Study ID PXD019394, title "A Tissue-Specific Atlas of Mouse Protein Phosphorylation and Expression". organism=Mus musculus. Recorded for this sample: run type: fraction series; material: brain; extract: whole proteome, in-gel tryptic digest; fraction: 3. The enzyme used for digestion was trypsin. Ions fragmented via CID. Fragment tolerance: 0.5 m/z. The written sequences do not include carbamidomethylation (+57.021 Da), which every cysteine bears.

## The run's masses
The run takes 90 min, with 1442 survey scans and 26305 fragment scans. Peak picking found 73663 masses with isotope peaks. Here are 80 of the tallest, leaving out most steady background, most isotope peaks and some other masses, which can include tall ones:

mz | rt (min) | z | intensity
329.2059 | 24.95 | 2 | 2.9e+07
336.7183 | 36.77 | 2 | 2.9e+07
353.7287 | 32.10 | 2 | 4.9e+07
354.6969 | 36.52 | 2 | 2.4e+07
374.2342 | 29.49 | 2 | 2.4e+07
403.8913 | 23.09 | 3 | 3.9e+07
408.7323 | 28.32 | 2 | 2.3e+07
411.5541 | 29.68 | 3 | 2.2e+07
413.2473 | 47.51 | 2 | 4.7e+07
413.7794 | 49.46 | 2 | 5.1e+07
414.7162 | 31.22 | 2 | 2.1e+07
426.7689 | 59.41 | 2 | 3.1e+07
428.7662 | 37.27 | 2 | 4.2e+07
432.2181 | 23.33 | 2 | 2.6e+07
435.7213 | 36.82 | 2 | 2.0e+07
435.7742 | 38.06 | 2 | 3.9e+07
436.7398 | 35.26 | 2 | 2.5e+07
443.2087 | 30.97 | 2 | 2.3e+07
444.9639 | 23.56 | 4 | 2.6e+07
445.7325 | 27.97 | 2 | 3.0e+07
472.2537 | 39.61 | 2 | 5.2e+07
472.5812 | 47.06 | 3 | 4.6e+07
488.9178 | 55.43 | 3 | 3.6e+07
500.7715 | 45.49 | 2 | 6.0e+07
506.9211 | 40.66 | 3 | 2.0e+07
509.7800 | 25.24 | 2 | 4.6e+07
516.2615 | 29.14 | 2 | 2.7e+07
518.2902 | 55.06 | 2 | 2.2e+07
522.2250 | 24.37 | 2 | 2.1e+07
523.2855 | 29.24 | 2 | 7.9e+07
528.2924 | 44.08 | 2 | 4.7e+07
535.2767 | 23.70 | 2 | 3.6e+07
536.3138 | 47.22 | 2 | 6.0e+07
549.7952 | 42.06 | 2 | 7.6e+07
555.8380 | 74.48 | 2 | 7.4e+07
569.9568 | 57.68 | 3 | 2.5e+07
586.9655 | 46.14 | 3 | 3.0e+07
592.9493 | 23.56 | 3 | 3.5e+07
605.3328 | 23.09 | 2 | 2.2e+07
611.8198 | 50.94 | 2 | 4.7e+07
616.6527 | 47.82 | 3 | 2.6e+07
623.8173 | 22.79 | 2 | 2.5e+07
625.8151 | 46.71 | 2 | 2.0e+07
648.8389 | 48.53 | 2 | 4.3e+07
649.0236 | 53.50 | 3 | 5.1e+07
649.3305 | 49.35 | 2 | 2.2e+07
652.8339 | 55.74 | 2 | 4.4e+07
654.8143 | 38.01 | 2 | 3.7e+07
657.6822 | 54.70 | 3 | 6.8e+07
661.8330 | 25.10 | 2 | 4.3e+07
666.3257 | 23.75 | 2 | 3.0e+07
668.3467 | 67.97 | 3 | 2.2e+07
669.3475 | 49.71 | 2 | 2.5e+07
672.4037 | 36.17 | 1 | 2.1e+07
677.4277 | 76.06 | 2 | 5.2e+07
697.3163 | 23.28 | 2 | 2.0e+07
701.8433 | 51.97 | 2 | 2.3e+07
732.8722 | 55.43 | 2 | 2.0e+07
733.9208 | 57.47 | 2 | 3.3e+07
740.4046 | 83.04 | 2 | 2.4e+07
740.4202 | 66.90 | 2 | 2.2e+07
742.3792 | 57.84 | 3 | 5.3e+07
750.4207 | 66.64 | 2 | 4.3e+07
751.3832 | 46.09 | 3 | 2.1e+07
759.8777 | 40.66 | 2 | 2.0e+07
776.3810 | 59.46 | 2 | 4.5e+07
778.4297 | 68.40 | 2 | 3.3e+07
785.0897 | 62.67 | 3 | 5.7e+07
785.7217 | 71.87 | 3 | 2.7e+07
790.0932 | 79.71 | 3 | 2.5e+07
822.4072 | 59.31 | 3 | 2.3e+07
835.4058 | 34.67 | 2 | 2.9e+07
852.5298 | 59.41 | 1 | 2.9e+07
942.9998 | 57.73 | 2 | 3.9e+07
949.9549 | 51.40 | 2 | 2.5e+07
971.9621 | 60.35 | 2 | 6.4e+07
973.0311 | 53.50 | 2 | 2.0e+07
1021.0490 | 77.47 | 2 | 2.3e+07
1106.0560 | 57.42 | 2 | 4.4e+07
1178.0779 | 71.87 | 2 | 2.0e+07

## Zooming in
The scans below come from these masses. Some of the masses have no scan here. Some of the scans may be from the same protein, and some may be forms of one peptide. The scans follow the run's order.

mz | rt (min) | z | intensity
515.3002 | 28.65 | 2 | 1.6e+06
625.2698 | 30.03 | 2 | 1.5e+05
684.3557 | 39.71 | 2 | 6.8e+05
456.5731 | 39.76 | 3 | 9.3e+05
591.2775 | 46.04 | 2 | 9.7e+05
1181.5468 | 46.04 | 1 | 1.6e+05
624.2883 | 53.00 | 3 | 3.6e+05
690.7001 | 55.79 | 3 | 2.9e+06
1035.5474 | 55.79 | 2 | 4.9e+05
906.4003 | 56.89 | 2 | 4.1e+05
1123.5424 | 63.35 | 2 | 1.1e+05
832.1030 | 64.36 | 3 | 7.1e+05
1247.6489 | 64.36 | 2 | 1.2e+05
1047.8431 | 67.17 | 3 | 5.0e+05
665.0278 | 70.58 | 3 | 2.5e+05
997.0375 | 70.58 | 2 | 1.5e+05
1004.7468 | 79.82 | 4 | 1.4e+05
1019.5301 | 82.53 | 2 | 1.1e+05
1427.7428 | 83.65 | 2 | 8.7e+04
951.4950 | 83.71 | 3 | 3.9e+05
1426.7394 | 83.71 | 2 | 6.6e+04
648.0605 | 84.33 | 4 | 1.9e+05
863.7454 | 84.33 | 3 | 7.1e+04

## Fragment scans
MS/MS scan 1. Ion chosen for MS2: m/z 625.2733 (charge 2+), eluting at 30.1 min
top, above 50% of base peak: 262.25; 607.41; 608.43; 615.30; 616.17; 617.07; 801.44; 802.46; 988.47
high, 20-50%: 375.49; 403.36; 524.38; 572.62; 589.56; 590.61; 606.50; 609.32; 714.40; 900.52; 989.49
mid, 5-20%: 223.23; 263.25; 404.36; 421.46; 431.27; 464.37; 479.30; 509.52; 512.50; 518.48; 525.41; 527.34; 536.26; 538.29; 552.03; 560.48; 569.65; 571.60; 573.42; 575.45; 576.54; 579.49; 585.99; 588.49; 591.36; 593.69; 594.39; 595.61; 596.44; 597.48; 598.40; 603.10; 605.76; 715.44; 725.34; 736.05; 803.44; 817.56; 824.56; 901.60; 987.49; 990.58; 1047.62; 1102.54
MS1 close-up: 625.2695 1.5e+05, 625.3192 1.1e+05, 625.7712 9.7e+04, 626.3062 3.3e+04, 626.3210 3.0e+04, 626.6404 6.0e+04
What each peak is: y2+ +SR (262.25), y4+ +SD (464.37), y6+ +SY (714.40), y7+ +S (801.44), y8+ +V (900.52), y9+ +S (987.49), y10+ +N(deam) (1102.54), y10++ (552.03), b5+ (536.26), b9+ (988.47), b4-H2O+ (431.27), p-H2O++ (616.17), y6+ isotope (715.44), y7+ isotope (802.46), y8+ isotope (901.60), b9+ isotope (989.49)
Peptide call: FN(deam)SVSSYSDSR
Estimated confidence: 99%
Could also be: none in contention
Source protein: Nitric oxide synthase 1 (Nos1, Q9Z0J4)

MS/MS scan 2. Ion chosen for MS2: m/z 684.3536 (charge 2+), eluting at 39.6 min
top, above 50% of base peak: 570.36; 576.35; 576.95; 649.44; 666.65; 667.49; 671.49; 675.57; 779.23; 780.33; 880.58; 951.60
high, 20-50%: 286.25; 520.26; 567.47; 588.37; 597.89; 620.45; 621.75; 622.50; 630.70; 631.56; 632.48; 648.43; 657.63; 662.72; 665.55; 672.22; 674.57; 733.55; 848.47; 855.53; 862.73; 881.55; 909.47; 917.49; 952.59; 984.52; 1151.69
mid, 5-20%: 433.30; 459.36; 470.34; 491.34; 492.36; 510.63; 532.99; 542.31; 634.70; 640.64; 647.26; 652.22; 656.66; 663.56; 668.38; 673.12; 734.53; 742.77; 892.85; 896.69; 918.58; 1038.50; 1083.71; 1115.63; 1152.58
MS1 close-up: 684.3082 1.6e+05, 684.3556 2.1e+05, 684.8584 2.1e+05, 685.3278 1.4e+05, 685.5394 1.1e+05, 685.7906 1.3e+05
What each peak is: y4+ (491.34), y5+ +E (620.45), y6+ +I (733.55), y7+ +F (880.58), y8+ +A (951.60), y9++ +I (532.99), y10+ +S (1151.69), y10++ (576.35), b3-H2O+ (286.25), b5-H2O+ (470.34), p-H2O++ (675.57), y6+ isotope (734.53), y7+ isotope (881.55), y8+ isotope (952.59), y10+ isotope (1152.58)
Peptide call: SESIAFIEESKK
Estimated confidence: 99%
Could also be: none in contention
Source protein: Nitric oxide synthase 1 (Nos1, Q9Z0J4)

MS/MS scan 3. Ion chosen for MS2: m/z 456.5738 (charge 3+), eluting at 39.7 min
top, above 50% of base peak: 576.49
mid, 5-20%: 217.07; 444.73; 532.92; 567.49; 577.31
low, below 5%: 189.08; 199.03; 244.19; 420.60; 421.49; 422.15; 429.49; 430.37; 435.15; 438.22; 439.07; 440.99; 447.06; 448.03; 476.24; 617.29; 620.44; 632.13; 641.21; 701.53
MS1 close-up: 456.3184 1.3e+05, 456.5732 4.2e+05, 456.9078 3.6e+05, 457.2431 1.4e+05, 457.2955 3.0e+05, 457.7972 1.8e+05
What each peak is: y7++ (440.99), y8++ +A (476.24), y9++ +I (532.92), y10++ +S (576.49), b2+ +SE (217.07), y10-H2O++ (567.49), a2+ (189.08)
Peptide call: SESIAFIEESKK
Estimated confidence: 99%
Could also be: none in contention
Source protein: Nitric oxide synthase 1 (Nos1, Q9Z0J4)

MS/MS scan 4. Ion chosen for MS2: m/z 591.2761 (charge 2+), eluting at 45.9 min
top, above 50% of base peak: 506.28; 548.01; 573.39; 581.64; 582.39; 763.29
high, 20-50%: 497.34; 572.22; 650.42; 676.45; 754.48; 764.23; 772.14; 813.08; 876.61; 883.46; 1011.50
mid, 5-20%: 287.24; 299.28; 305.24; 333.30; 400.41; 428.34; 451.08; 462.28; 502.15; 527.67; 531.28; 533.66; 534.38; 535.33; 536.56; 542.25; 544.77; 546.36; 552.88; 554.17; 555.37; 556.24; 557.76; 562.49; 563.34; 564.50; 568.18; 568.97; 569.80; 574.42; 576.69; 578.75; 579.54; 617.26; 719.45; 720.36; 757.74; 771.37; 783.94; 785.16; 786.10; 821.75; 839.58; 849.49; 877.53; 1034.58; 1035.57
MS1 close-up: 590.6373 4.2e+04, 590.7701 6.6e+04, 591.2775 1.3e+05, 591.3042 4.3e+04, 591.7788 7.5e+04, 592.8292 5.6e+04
What each peak is: y2+ +WK (333.30), y3+ +E (462.28), y5+ +YE (754.48), y6+ +E (883.46), y7+ +Q (1011.50), y7++ (506.28), b3+ +GLQ (299.28), b4+ +E (428.34), b6+ +YE (720.36), b7+ +E (849.49), b8+ +W (1035.57), b5-H2O+ (573.39), p-H2O++ (582.39), b5-H2O+ isotope (574.42)
Peptide call: GLQEYEEWK
Estimated confidence: 90%
Could also be: none in contention
Source protein: Nitric oxide synthase 1 (Nos1, Q9Z0J4)

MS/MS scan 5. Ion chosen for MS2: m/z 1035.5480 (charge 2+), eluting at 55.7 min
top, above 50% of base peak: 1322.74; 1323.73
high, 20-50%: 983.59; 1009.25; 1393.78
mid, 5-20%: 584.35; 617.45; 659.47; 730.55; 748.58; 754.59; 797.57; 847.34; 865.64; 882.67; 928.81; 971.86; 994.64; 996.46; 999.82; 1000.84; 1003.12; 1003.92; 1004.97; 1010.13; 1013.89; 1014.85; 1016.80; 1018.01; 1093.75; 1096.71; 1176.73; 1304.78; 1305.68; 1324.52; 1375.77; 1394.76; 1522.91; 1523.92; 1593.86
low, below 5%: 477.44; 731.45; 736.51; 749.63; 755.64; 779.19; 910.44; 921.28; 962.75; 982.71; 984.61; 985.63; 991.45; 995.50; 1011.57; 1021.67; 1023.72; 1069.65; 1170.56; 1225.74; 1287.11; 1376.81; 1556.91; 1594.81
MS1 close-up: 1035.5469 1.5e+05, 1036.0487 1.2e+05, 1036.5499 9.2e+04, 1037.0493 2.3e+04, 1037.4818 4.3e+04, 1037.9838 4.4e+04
What each peak is: y5+ (584.35), y7+ +GL (754.59), y8+ +Q (882.67), y9+ +T (983.59), y10+ +L (1096.71), y11+ +E (1225.74), y12+ +P (1322.74), y13+ +A (1393.78), y14+ +E (1522.91), y15+ +A (1593.86), y15++ (797.57), y17++ +YV (928.81), b4+ (477.44), b7+ +AEA (748.58), y7-H2O+ (736.51), y12-H2O+ (1304.78), y12-NH3+ (1305.68), y13-H2O+ (1375.77), b6-H2O+ (659.47), b7-H2O+ (730.55), b10-H2O+ (1069.65), b11-H2O+ (1170.56), b15-NH3+ (1556.91), b7+ isotope (749.63), y7+ isotope (755.64), y9+ isotope (984.61), y12+ isotope (1323.73), y13+ isotope (1394.76), y14+ isotope (1523.92), y15+ isotope (1594.81)
Peptide call: LTYVAEAPELTQGLSNVHK
Estimated confidence: 99%
Could also be: none in contention
Source protein: Nitric oxide synthase 1 (Nos1, Q9Z0J4)

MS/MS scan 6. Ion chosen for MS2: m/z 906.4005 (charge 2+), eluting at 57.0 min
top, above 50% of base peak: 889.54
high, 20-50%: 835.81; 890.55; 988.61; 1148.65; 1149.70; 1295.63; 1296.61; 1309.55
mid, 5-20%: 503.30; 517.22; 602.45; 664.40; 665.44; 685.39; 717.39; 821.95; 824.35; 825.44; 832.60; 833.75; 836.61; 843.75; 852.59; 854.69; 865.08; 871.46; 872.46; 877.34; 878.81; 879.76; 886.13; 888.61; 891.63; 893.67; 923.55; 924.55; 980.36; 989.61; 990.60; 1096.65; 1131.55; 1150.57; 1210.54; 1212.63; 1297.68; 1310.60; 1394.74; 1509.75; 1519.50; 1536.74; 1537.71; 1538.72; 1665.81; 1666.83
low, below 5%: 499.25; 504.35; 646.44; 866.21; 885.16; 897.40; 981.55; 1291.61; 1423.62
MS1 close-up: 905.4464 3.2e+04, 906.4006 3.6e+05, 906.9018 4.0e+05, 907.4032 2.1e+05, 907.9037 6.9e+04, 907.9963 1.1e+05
What each peak is: y4+ (503.30), y5+ +V (602.45), y6+ +D (717.39), y7+ +D (832.60), y8+ +G (889.54), y9+ +V (988.61), y10+ +C (1148.65), y11+ +F (1295.63), y12+ +V (1394.74), y13+ +D (1509.75), b5+ (517.22), b6+ +F (664.40), b7+ +C (824.35), b8+ +V (923.55), b9+ +G (980.36), b11+ +DD (1210.54), b12+ +V (1309.55), b13+ +N (1423.62), b14+ +I (1536.74), b15+ +E (1665.81), y10-NH3+ (1131.55), b5-H2O+ (499.25), b6-H2O+ (646.44), b12-H2O+ (1291.61), p-H2O++ (897.40), y4+ isotope (504.35), b6+ isotope (665.44), b7+ isotope (825.44), y7+ isotope (833.75), y8+ isotope (890.55), b8+ isotope (924.55), b9+ isotope (981.55), y9+ isotope (989.61), y10+ isotope (1149.70), y11+ isotope (1296.61), b12+ isotope (1310.60), b14+ isotope (1537.71), b15+ isotope (1666.83)
Peptide call: AACDVFCVGDDVNIEK
Estimated confidence: 99%
Could also be: none in contention
Source protein: Nitric oxide synthase 1 (Nos1, Q9Z0J4)

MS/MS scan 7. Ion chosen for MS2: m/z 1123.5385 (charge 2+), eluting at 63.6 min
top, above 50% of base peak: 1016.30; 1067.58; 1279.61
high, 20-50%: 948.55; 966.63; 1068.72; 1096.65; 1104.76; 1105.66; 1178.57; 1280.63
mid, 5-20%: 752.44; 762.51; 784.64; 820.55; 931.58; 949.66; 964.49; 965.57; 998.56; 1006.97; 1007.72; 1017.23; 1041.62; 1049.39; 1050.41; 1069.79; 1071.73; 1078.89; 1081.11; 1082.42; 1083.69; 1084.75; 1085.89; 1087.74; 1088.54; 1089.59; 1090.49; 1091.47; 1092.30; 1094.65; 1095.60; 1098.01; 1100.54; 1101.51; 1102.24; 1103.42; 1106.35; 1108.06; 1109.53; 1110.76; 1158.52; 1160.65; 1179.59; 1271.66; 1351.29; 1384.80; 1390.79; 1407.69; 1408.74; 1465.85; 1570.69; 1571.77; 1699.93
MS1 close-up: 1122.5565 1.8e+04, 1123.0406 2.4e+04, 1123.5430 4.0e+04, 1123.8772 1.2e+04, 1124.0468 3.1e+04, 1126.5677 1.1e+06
What each peak is: y6+ (784.64), y8+ +PW (1067.58), y10+ +PD (1279.61), y11+ +Q (1407.69), y12+ +Y (1570.69), y13+ +E (1699.93), y16++ +PSF (1016.30), b8+ (966.63), b10+ +PD (1178.57), y16-H2O++ (1006.97), b7-H2O+ (820.55), b8-H2O+ (948.55), b10-H2O+ (1160.65), b8-H2O+ isotope (949.66), y8+ isotope (1068.72), b10+ isotope (1179.59), y10+ isotope (1280.63), y11+ isotope (1408.74), y12+ isotope (1571.77)
Peptide call: LTPSFEYQPDPWNTHVWK as its M+1 isotope
Estimated confidence: 90%
Could also be: none in contention
Source protein: Nitric oxide synthase 1 (Nos1, Q9Z0J4)

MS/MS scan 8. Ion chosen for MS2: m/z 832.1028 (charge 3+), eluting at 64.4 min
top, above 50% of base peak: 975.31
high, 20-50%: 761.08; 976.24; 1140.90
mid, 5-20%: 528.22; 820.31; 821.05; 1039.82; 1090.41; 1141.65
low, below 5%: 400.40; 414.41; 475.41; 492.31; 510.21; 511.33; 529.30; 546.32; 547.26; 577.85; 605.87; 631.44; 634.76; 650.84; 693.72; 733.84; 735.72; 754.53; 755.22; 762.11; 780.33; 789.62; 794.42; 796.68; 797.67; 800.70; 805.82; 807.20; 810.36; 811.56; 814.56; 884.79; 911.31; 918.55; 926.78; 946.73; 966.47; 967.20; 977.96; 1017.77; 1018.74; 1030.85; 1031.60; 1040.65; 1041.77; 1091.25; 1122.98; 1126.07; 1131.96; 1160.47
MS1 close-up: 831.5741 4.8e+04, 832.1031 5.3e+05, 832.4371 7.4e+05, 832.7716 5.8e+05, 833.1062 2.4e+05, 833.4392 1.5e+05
What each peak is: y6+ (631.44), y14++ (735.72), y18++ (975.31), y19++ +E (1039.82), y20++ +T (1090.41), y21++ +T (1140.90), y21+++ (761.08), b5+ (546.32), b5-H2O+ (528.22), b5-H2O+ isotope (529.30), b5+ isotope (547.26)
Peptide call: TITTEPWPVSDLHVTSVGVTQAR
Estimated confidence: 99%
Could also be: none in contention
Source protein: Receptor-type tyrosine-protein phosphatase eta (Ptprj, Q64455)

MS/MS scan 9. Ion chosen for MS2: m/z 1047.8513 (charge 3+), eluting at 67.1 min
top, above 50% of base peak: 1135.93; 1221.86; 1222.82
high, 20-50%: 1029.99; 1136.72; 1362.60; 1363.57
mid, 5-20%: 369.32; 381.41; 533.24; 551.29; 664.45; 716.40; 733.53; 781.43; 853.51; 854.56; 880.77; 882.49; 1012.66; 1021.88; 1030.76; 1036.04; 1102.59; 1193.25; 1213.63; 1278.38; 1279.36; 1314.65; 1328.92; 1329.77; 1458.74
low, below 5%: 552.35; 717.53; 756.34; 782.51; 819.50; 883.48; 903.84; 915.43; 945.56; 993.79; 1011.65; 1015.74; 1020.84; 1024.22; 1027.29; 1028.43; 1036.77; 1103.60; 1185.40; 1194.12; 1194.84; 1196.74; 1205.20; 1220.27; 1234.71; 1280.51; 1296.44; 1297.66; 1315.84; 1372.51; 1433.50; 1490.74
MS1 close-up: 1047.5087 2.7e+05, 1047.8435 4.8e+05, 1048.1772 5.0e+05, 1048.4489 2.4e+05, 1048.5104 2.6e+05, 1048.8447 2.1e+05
What each peak is: y3+ +PPR (369.32), y19++ (1135.93), y20++ +D (1193.25), y21++ +G (1221.86), y22++ +L (1278.38), y23++ +T (1328.92), b9-H2O+ (853.51), b9-H2O+ isotope (854.56)
Peptide call: QPDGSTLGDPANVEFTEICIQQGWKPPR as its M+1 isotope
Estimated confidence: 40%
Could also be: QPDGSTLGDPANVEFTEICIQ(deam)QGWKPPR (25%); QPDGSTLGDPANVEFTEICIQQ(deam)GWKPPR (25%); none of these (10%)
The extra dalton could be deamidation or an isotope peak.
Source protein: Nitric oxide synthase 1 (Nos1, Q9Z0J4)

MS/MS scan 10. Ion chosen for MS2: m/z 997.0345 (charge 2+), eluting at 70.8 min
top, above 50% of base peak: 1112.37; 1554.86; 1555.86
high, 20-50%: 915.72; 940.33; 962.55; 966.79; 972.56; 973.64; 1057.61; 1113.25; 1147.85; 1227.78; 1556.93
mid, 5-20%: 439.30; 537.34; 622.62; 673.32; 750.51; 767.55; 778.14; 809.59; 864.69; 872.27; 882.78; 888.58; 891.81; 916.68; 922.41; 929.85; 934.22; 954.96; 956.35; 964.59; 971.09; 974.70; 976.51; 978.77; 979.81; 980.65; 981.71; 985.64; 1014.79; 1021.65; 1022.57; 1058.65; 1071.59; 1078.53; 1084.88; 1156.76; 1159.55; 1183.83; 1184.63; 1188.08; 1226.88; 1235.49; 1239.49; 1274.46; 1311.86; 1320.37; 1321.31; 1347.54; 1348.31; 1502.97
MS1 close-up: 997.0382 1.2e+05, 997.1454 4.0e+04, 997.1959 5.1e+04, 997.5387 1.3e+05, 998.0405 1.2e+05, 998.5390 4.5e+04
What each peak is: y10+ (972.56), y11+ +V (1071.59), y12+ +L (1184.63), y15+ +PCI (1554.86), y15++ (778.14), y18++ +PQV (940.33), b4+ (439.30), b8+ (922.41), b9+ +V (1021.65), b10+ +G (1078.53), y10+ isotope (973.64), y15+ isotope (1555.86)
Peptide call: NPQVPCILVGPGTGIAPFR
Estimated confidence: 90%
Could also be: none in contention
Source protein: Nitric oxide synthase 1 (Nos1, Q9Z0J4)

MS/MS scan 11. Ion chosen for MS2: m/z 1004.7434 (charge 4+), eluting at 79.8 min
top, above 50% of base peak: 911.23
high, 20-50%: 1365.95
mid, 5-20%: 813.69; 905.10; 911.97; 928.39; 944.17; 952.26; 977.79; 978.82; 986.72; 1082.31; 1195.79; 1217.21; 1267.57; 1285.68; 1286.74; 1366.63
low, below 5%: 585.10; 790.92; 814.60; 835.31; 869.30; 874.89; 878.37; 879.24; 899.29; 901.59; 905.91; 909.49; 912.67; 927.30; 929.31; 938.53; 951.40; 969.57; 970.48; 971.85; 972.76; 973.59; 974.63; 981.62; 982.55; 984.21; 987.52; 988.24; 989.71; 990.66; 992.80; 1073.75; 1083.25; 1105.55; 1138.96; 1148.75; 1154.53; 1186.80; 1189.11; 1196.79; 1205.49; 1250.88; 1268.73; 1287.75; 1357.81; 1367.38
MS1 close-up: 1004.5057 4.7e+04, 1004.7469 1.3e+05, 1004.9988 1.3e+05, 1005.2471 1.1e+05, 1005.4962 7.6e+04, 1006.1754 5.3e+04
What each peak is: y18++ (1082.31), y23++ (1365.95), y23+++ (911.23), b13+ (1285.68), y14++ or b16++ (813.69), b13+ isotope (1286.74)
Peptide call: ILTQVGDGTTSLVPGWN(deam)LFCTEPEPVTSFHCEVVPK
Estimated confidence: 25%
Could also be: ILTQVGDGTTSLVPGWNLFCTEPEPVTSFHCEVVPK as its M+1 isotope (15%); none of these (60%)
The extra dalton could be deamidation or an isotope peak.
Source protein: Receptor-type tyrosine-protein phosphatase eta (Ptprj, Q64455), if the peptide is right

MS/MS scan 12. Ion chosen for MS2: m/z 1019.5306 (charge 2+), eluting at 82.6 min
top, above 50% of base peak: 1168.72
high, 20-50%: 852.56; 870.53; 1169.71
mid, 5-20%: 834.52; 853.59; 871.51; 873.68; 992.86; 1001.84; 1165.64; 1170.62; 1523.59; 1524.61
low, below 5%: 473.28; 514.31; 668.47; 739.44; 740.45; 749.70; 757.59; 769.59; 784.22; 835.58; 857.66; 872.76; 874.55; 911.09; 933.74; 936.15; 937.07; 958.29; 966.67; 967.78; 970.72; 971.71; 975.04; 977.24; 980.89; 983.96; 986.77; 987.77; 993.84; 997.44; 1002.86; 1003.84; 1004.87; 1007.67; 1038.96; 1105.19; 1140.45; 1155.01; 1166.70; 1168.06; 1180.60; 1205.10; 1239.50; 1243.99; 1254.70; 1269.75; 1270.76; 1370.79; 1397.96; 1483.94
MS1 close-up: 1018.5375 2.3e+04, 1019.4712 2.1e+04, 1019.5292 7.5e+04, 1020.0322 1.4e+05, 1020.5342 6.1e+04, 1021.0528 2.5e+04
What each peak is: y7+ (873.68), y10+ +PPT (1168.72), y11+ +T (1269.75), y12+ +T (1370.79), y13+ +I (1483.94), b5+ (668.47), b6+ +T (769.59), b7+ +T (870.53), b10+ +PPT (1165.64), b7-H2O+ (852.56), b7-H2O+ isotope (853.59), b7+ isotope (871.51), y7+ isotope (874.55), b10+ isotope (1166.70), y10+ isotope (1169.71), y11+ isotope (1270.76)
Peptide call: YYLDITTPPTPLQLQQF
Estimated confidence: 90%
Could also be: none in contention
Source protein: Nitric oxide synthase 1 (Nos1, Q9Z0J4)

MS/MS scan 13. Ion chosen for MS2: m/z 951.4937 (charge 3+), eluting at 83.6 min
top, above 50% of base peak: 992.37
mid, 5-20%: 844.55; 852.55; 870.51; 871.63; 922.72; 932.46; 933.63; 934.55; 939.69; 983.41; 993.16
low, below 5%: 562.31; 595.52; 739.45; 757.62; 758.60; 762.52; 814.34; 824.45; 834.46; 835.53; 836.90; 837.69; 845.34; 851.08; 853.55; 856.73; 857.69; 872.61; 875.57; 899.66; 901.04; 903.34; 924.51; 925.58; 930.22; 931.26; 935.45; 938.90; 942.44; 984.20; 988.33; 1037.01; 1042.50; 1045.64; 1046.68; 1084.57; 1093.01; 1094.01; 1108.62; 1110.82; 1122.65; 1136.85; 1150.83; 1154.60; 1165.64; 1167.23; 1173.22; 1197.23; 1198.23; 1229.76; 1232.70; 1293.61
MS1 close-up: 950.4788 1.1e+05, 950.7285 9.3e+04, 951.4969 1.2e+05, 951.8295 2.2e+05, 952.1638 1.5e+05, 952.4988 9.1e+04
What each peak is: y5+ (562.31), y7+ +SL (762.52), y10+ +QFA (1108.62), y13++ +QLQ (739.45), y15++ +PL (844.55), y18++ +PPT (992.37), b7+ (870.51), b10+ +PPT (1165.64), b7-H2O+ (852.55), b7-H2O+ isotope (853.55), b7+ isotope (871.63)
Peptide call: YYLDITTPPTPLQLQQFASLATNEK
Estimated confidence: 90%
Could also be: none in contention
Source protein: Nitric oxide synthase 1 (Nos1, Q9Z0J4)

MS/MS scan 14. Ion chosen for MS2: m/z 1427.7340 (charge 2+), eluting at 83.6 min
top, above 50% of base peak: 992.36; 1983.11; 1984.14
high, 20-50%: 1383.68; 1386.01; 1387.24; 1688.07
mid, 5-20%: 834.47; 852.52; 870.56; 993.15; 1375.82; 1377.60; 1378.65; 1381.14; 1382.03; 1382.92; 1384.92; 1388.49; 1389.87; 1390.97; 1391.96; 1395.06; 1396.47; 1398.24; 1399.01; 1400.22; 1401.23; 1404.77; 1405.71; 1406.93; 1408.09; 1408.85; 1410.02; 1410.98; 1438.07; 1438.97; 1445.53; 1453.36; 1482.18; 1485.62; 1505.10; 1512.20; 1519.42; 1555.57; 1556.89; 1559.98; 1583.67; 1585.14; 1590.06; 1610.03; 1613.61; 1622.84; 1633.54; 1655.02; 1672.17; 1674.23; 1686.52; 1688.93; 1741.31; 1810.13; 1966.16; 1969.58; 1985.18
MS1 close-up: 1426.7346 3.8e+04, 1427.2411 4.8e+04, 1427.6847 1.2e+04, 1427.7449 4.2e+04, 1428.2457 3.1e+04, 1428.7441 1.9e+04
What each peak is: -
Peptide call: no confident match

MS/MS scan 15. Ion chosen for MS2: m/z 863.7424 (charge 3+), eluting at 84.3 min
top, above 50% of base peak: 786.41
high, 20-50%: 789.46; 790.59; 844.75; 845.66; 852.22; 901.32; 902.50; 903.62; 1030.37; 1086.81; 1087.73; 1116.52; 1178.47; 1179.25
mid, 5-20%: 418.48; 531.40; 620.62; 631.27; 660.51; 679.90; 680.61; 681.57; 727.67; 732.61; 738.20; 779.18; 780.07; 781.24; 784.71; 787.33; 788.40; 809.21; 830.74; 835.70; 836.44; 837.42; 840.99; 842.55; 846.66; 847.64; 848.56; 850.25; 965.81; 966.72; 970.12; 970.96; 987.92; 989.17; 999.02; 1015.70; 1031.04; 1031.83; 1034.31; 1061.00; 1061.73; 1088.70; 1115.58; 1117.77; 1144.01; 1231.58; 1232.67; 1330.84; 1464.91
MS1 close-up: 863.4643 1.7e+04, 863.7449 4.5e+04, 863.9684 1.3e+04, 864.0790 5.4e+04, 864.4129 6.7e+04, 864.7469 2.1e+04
What each peak is: y5+ (531.40), y6+ +E (660.51), y7+ +E (789.46), y8+ +L (902.50), y9+ +L (1015.70), y10+ +T (1116.52), y11+ +D (1231.58), y12+ +V (1330.84), y18++ (987.92), y19++ +F (1061.00), y21++ +PH (1178.47), b12++ (679.90), b15++ +DTL (844.75), b16++ +L (901.32), b17++ +E (965.81), b18++ +E (1030.37), b19++ +L (1086.81), b21++ +GG (1144.01), y7+ isotope (790.59), y8+ isotope (903.62), y11+ isotope (1232.67)
Peptide call: AYPHFCAFGHAVDTLLEELGGER
Estimated confidence: 99%
Could also be: none in contention
Source protein: Nitric oxide synthase 1 (Nos1, Q9Z0J4)

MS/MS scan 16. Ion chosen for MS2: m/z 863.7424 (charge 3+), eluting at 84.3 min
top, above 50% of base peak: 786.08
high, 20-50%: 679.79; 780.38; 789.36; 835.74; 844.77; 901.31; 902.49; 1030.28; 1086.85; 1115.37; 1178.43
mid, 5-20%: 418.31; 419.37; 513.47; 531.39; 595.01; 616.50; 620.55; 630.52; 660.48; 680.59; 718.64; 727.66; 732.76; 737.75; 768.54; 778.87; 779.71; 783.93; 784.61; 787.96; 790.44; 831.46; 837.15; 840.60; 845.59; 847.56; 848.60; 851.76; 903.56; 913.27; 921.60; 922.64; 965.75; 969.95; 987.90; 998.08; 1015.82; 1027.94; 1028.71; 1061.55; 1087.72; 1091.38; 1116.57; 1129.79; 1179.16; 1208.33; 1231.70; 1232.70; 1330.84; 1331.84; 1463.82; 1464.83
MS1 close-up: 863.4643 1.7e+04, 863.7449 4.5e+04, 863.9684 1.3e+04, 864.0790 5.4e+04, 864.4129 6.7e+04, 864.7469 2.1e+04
The same precursor as scan 15 and at about the same time. The peaks in common include scan 15's y6+, y7+, y8+, y10+, y11+, y12+, y18++ and y21++.
What each peak is: y4+ (418.31), y5+ +L (531.39), y6+ +E (660.48), y7+ +E (789.36), y8+ +L (902.49), y10+ +TL (1116.57), y11+ +D (1231.70), y12+ +V (1330.84), y18++ (987.90), y20++ +HF (1129.79), y21++ +P (1178.43), y21+++ (786.08), b7+ (847.56), b11++ (630.52), b12++ +V (679.79), b14++ +DT (787.96), b15++ +L (844.77), b16++ +L (901.31), b17++ +E (965.75), b18++ +E (1030.28), b19++ +L (1086.85), b20++ +G (1115.37), b22++ +GE (1208.33), b14-H2O++ (778.87), b13++ or b20-H2O+++ (737.75), y7+ isotope (790.44), y8+ isotope (903.56), y11+ isotope (1232.70), y12+ isotope (1331.84)
Peptide call: AYPHFCAFGHAVDTLLEELGGER
Estimated confidence: 99%
Could also be: none in contention
Source protein: Nitric oxide synthase 1 (Nos1, Q9Z0J4)

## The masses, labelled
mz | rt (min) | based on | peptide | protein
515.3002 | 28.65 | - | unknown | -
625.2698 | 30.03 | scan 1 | FN(deam)SVSSYSDSR | Nos1
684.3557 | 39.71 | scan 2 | SESIAFIEESKK | Nos1
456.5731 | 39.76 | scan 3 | SESIAFIEESKK | Nos1
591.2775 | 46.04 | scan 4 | GLQEYEEWK | Nos1
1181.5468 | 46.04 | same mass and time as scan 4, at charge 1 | GLQEYEEWK | Nos1
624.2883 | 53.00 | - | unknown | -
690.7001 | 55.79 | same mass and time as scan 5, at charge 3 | LTYVAEAPELTQGLSNVHK | Nos1
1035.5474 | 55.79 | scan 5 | LTYVAEAPELTQGLSNVHK | Nos1
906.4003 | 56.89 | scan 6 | AACDVFCVGDDVNIEK | Nos1
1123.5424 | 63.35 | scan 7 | LTPSFEYQPDPWNTHVWK as its M+1 isotope | Nos1
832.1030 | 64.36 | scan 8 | TITTEPWPVSDLHVTSVGVTQAR | Ptprj
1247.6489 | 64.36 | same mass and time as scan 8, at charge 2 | TITTEPWPVSDLHVTSVGVTQAR | Ptprj
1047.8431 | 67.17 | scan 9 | QPDGSTLGDPANVEFTEICIQQGWKPPR as its M+1 isotope (uncertain) | Nos1
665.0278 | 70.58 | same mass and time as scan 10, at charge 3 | NPQVPCILVGPGTGIAPFR | Nos1
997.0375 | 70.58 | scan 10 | NPQVPCILVGPGTGIAPFR | Nos1
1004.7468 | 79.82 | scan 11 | ILTQVGDGTTSLVPGWN(deam)LFCTEPEPVTSFHCEVVPK (only a guess) | Ptprj, if the peptide is right
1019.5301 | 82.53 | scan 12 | YYLDITTPPTPLQLQQF | Nos1
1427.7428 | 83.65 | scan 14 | unknown | -
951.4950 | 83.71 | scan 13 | YYLDITTPPTPLQLQQFASLATNEK | Nos1
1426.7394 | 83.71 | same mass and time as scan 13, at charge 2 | YYLDITTPPTPLQLQQFASLATNEK | Nos1
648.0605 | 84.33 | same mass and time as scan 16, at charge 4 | AYPHFCAFGHAVDTLLEELGGER | Nos1
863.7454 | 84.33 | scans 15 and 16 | AYPHFCAFGHAVDTLLEELGGER | Nos1

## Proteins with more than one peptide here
- Scans 1, 2, 3, 4, 5, 6, 7, 9, 10, 12, 13, 15 and 16: 11 peptides of Nitric oxide synthase 1 (Nos1, Q9Z0J4). These scans cover residues 487-514, 700-717, 845-855, 888-910, 937-952, 971-989, 1096-1120, 1131-1139, 1239-1257 and 1410-1421 of its 1429 residues.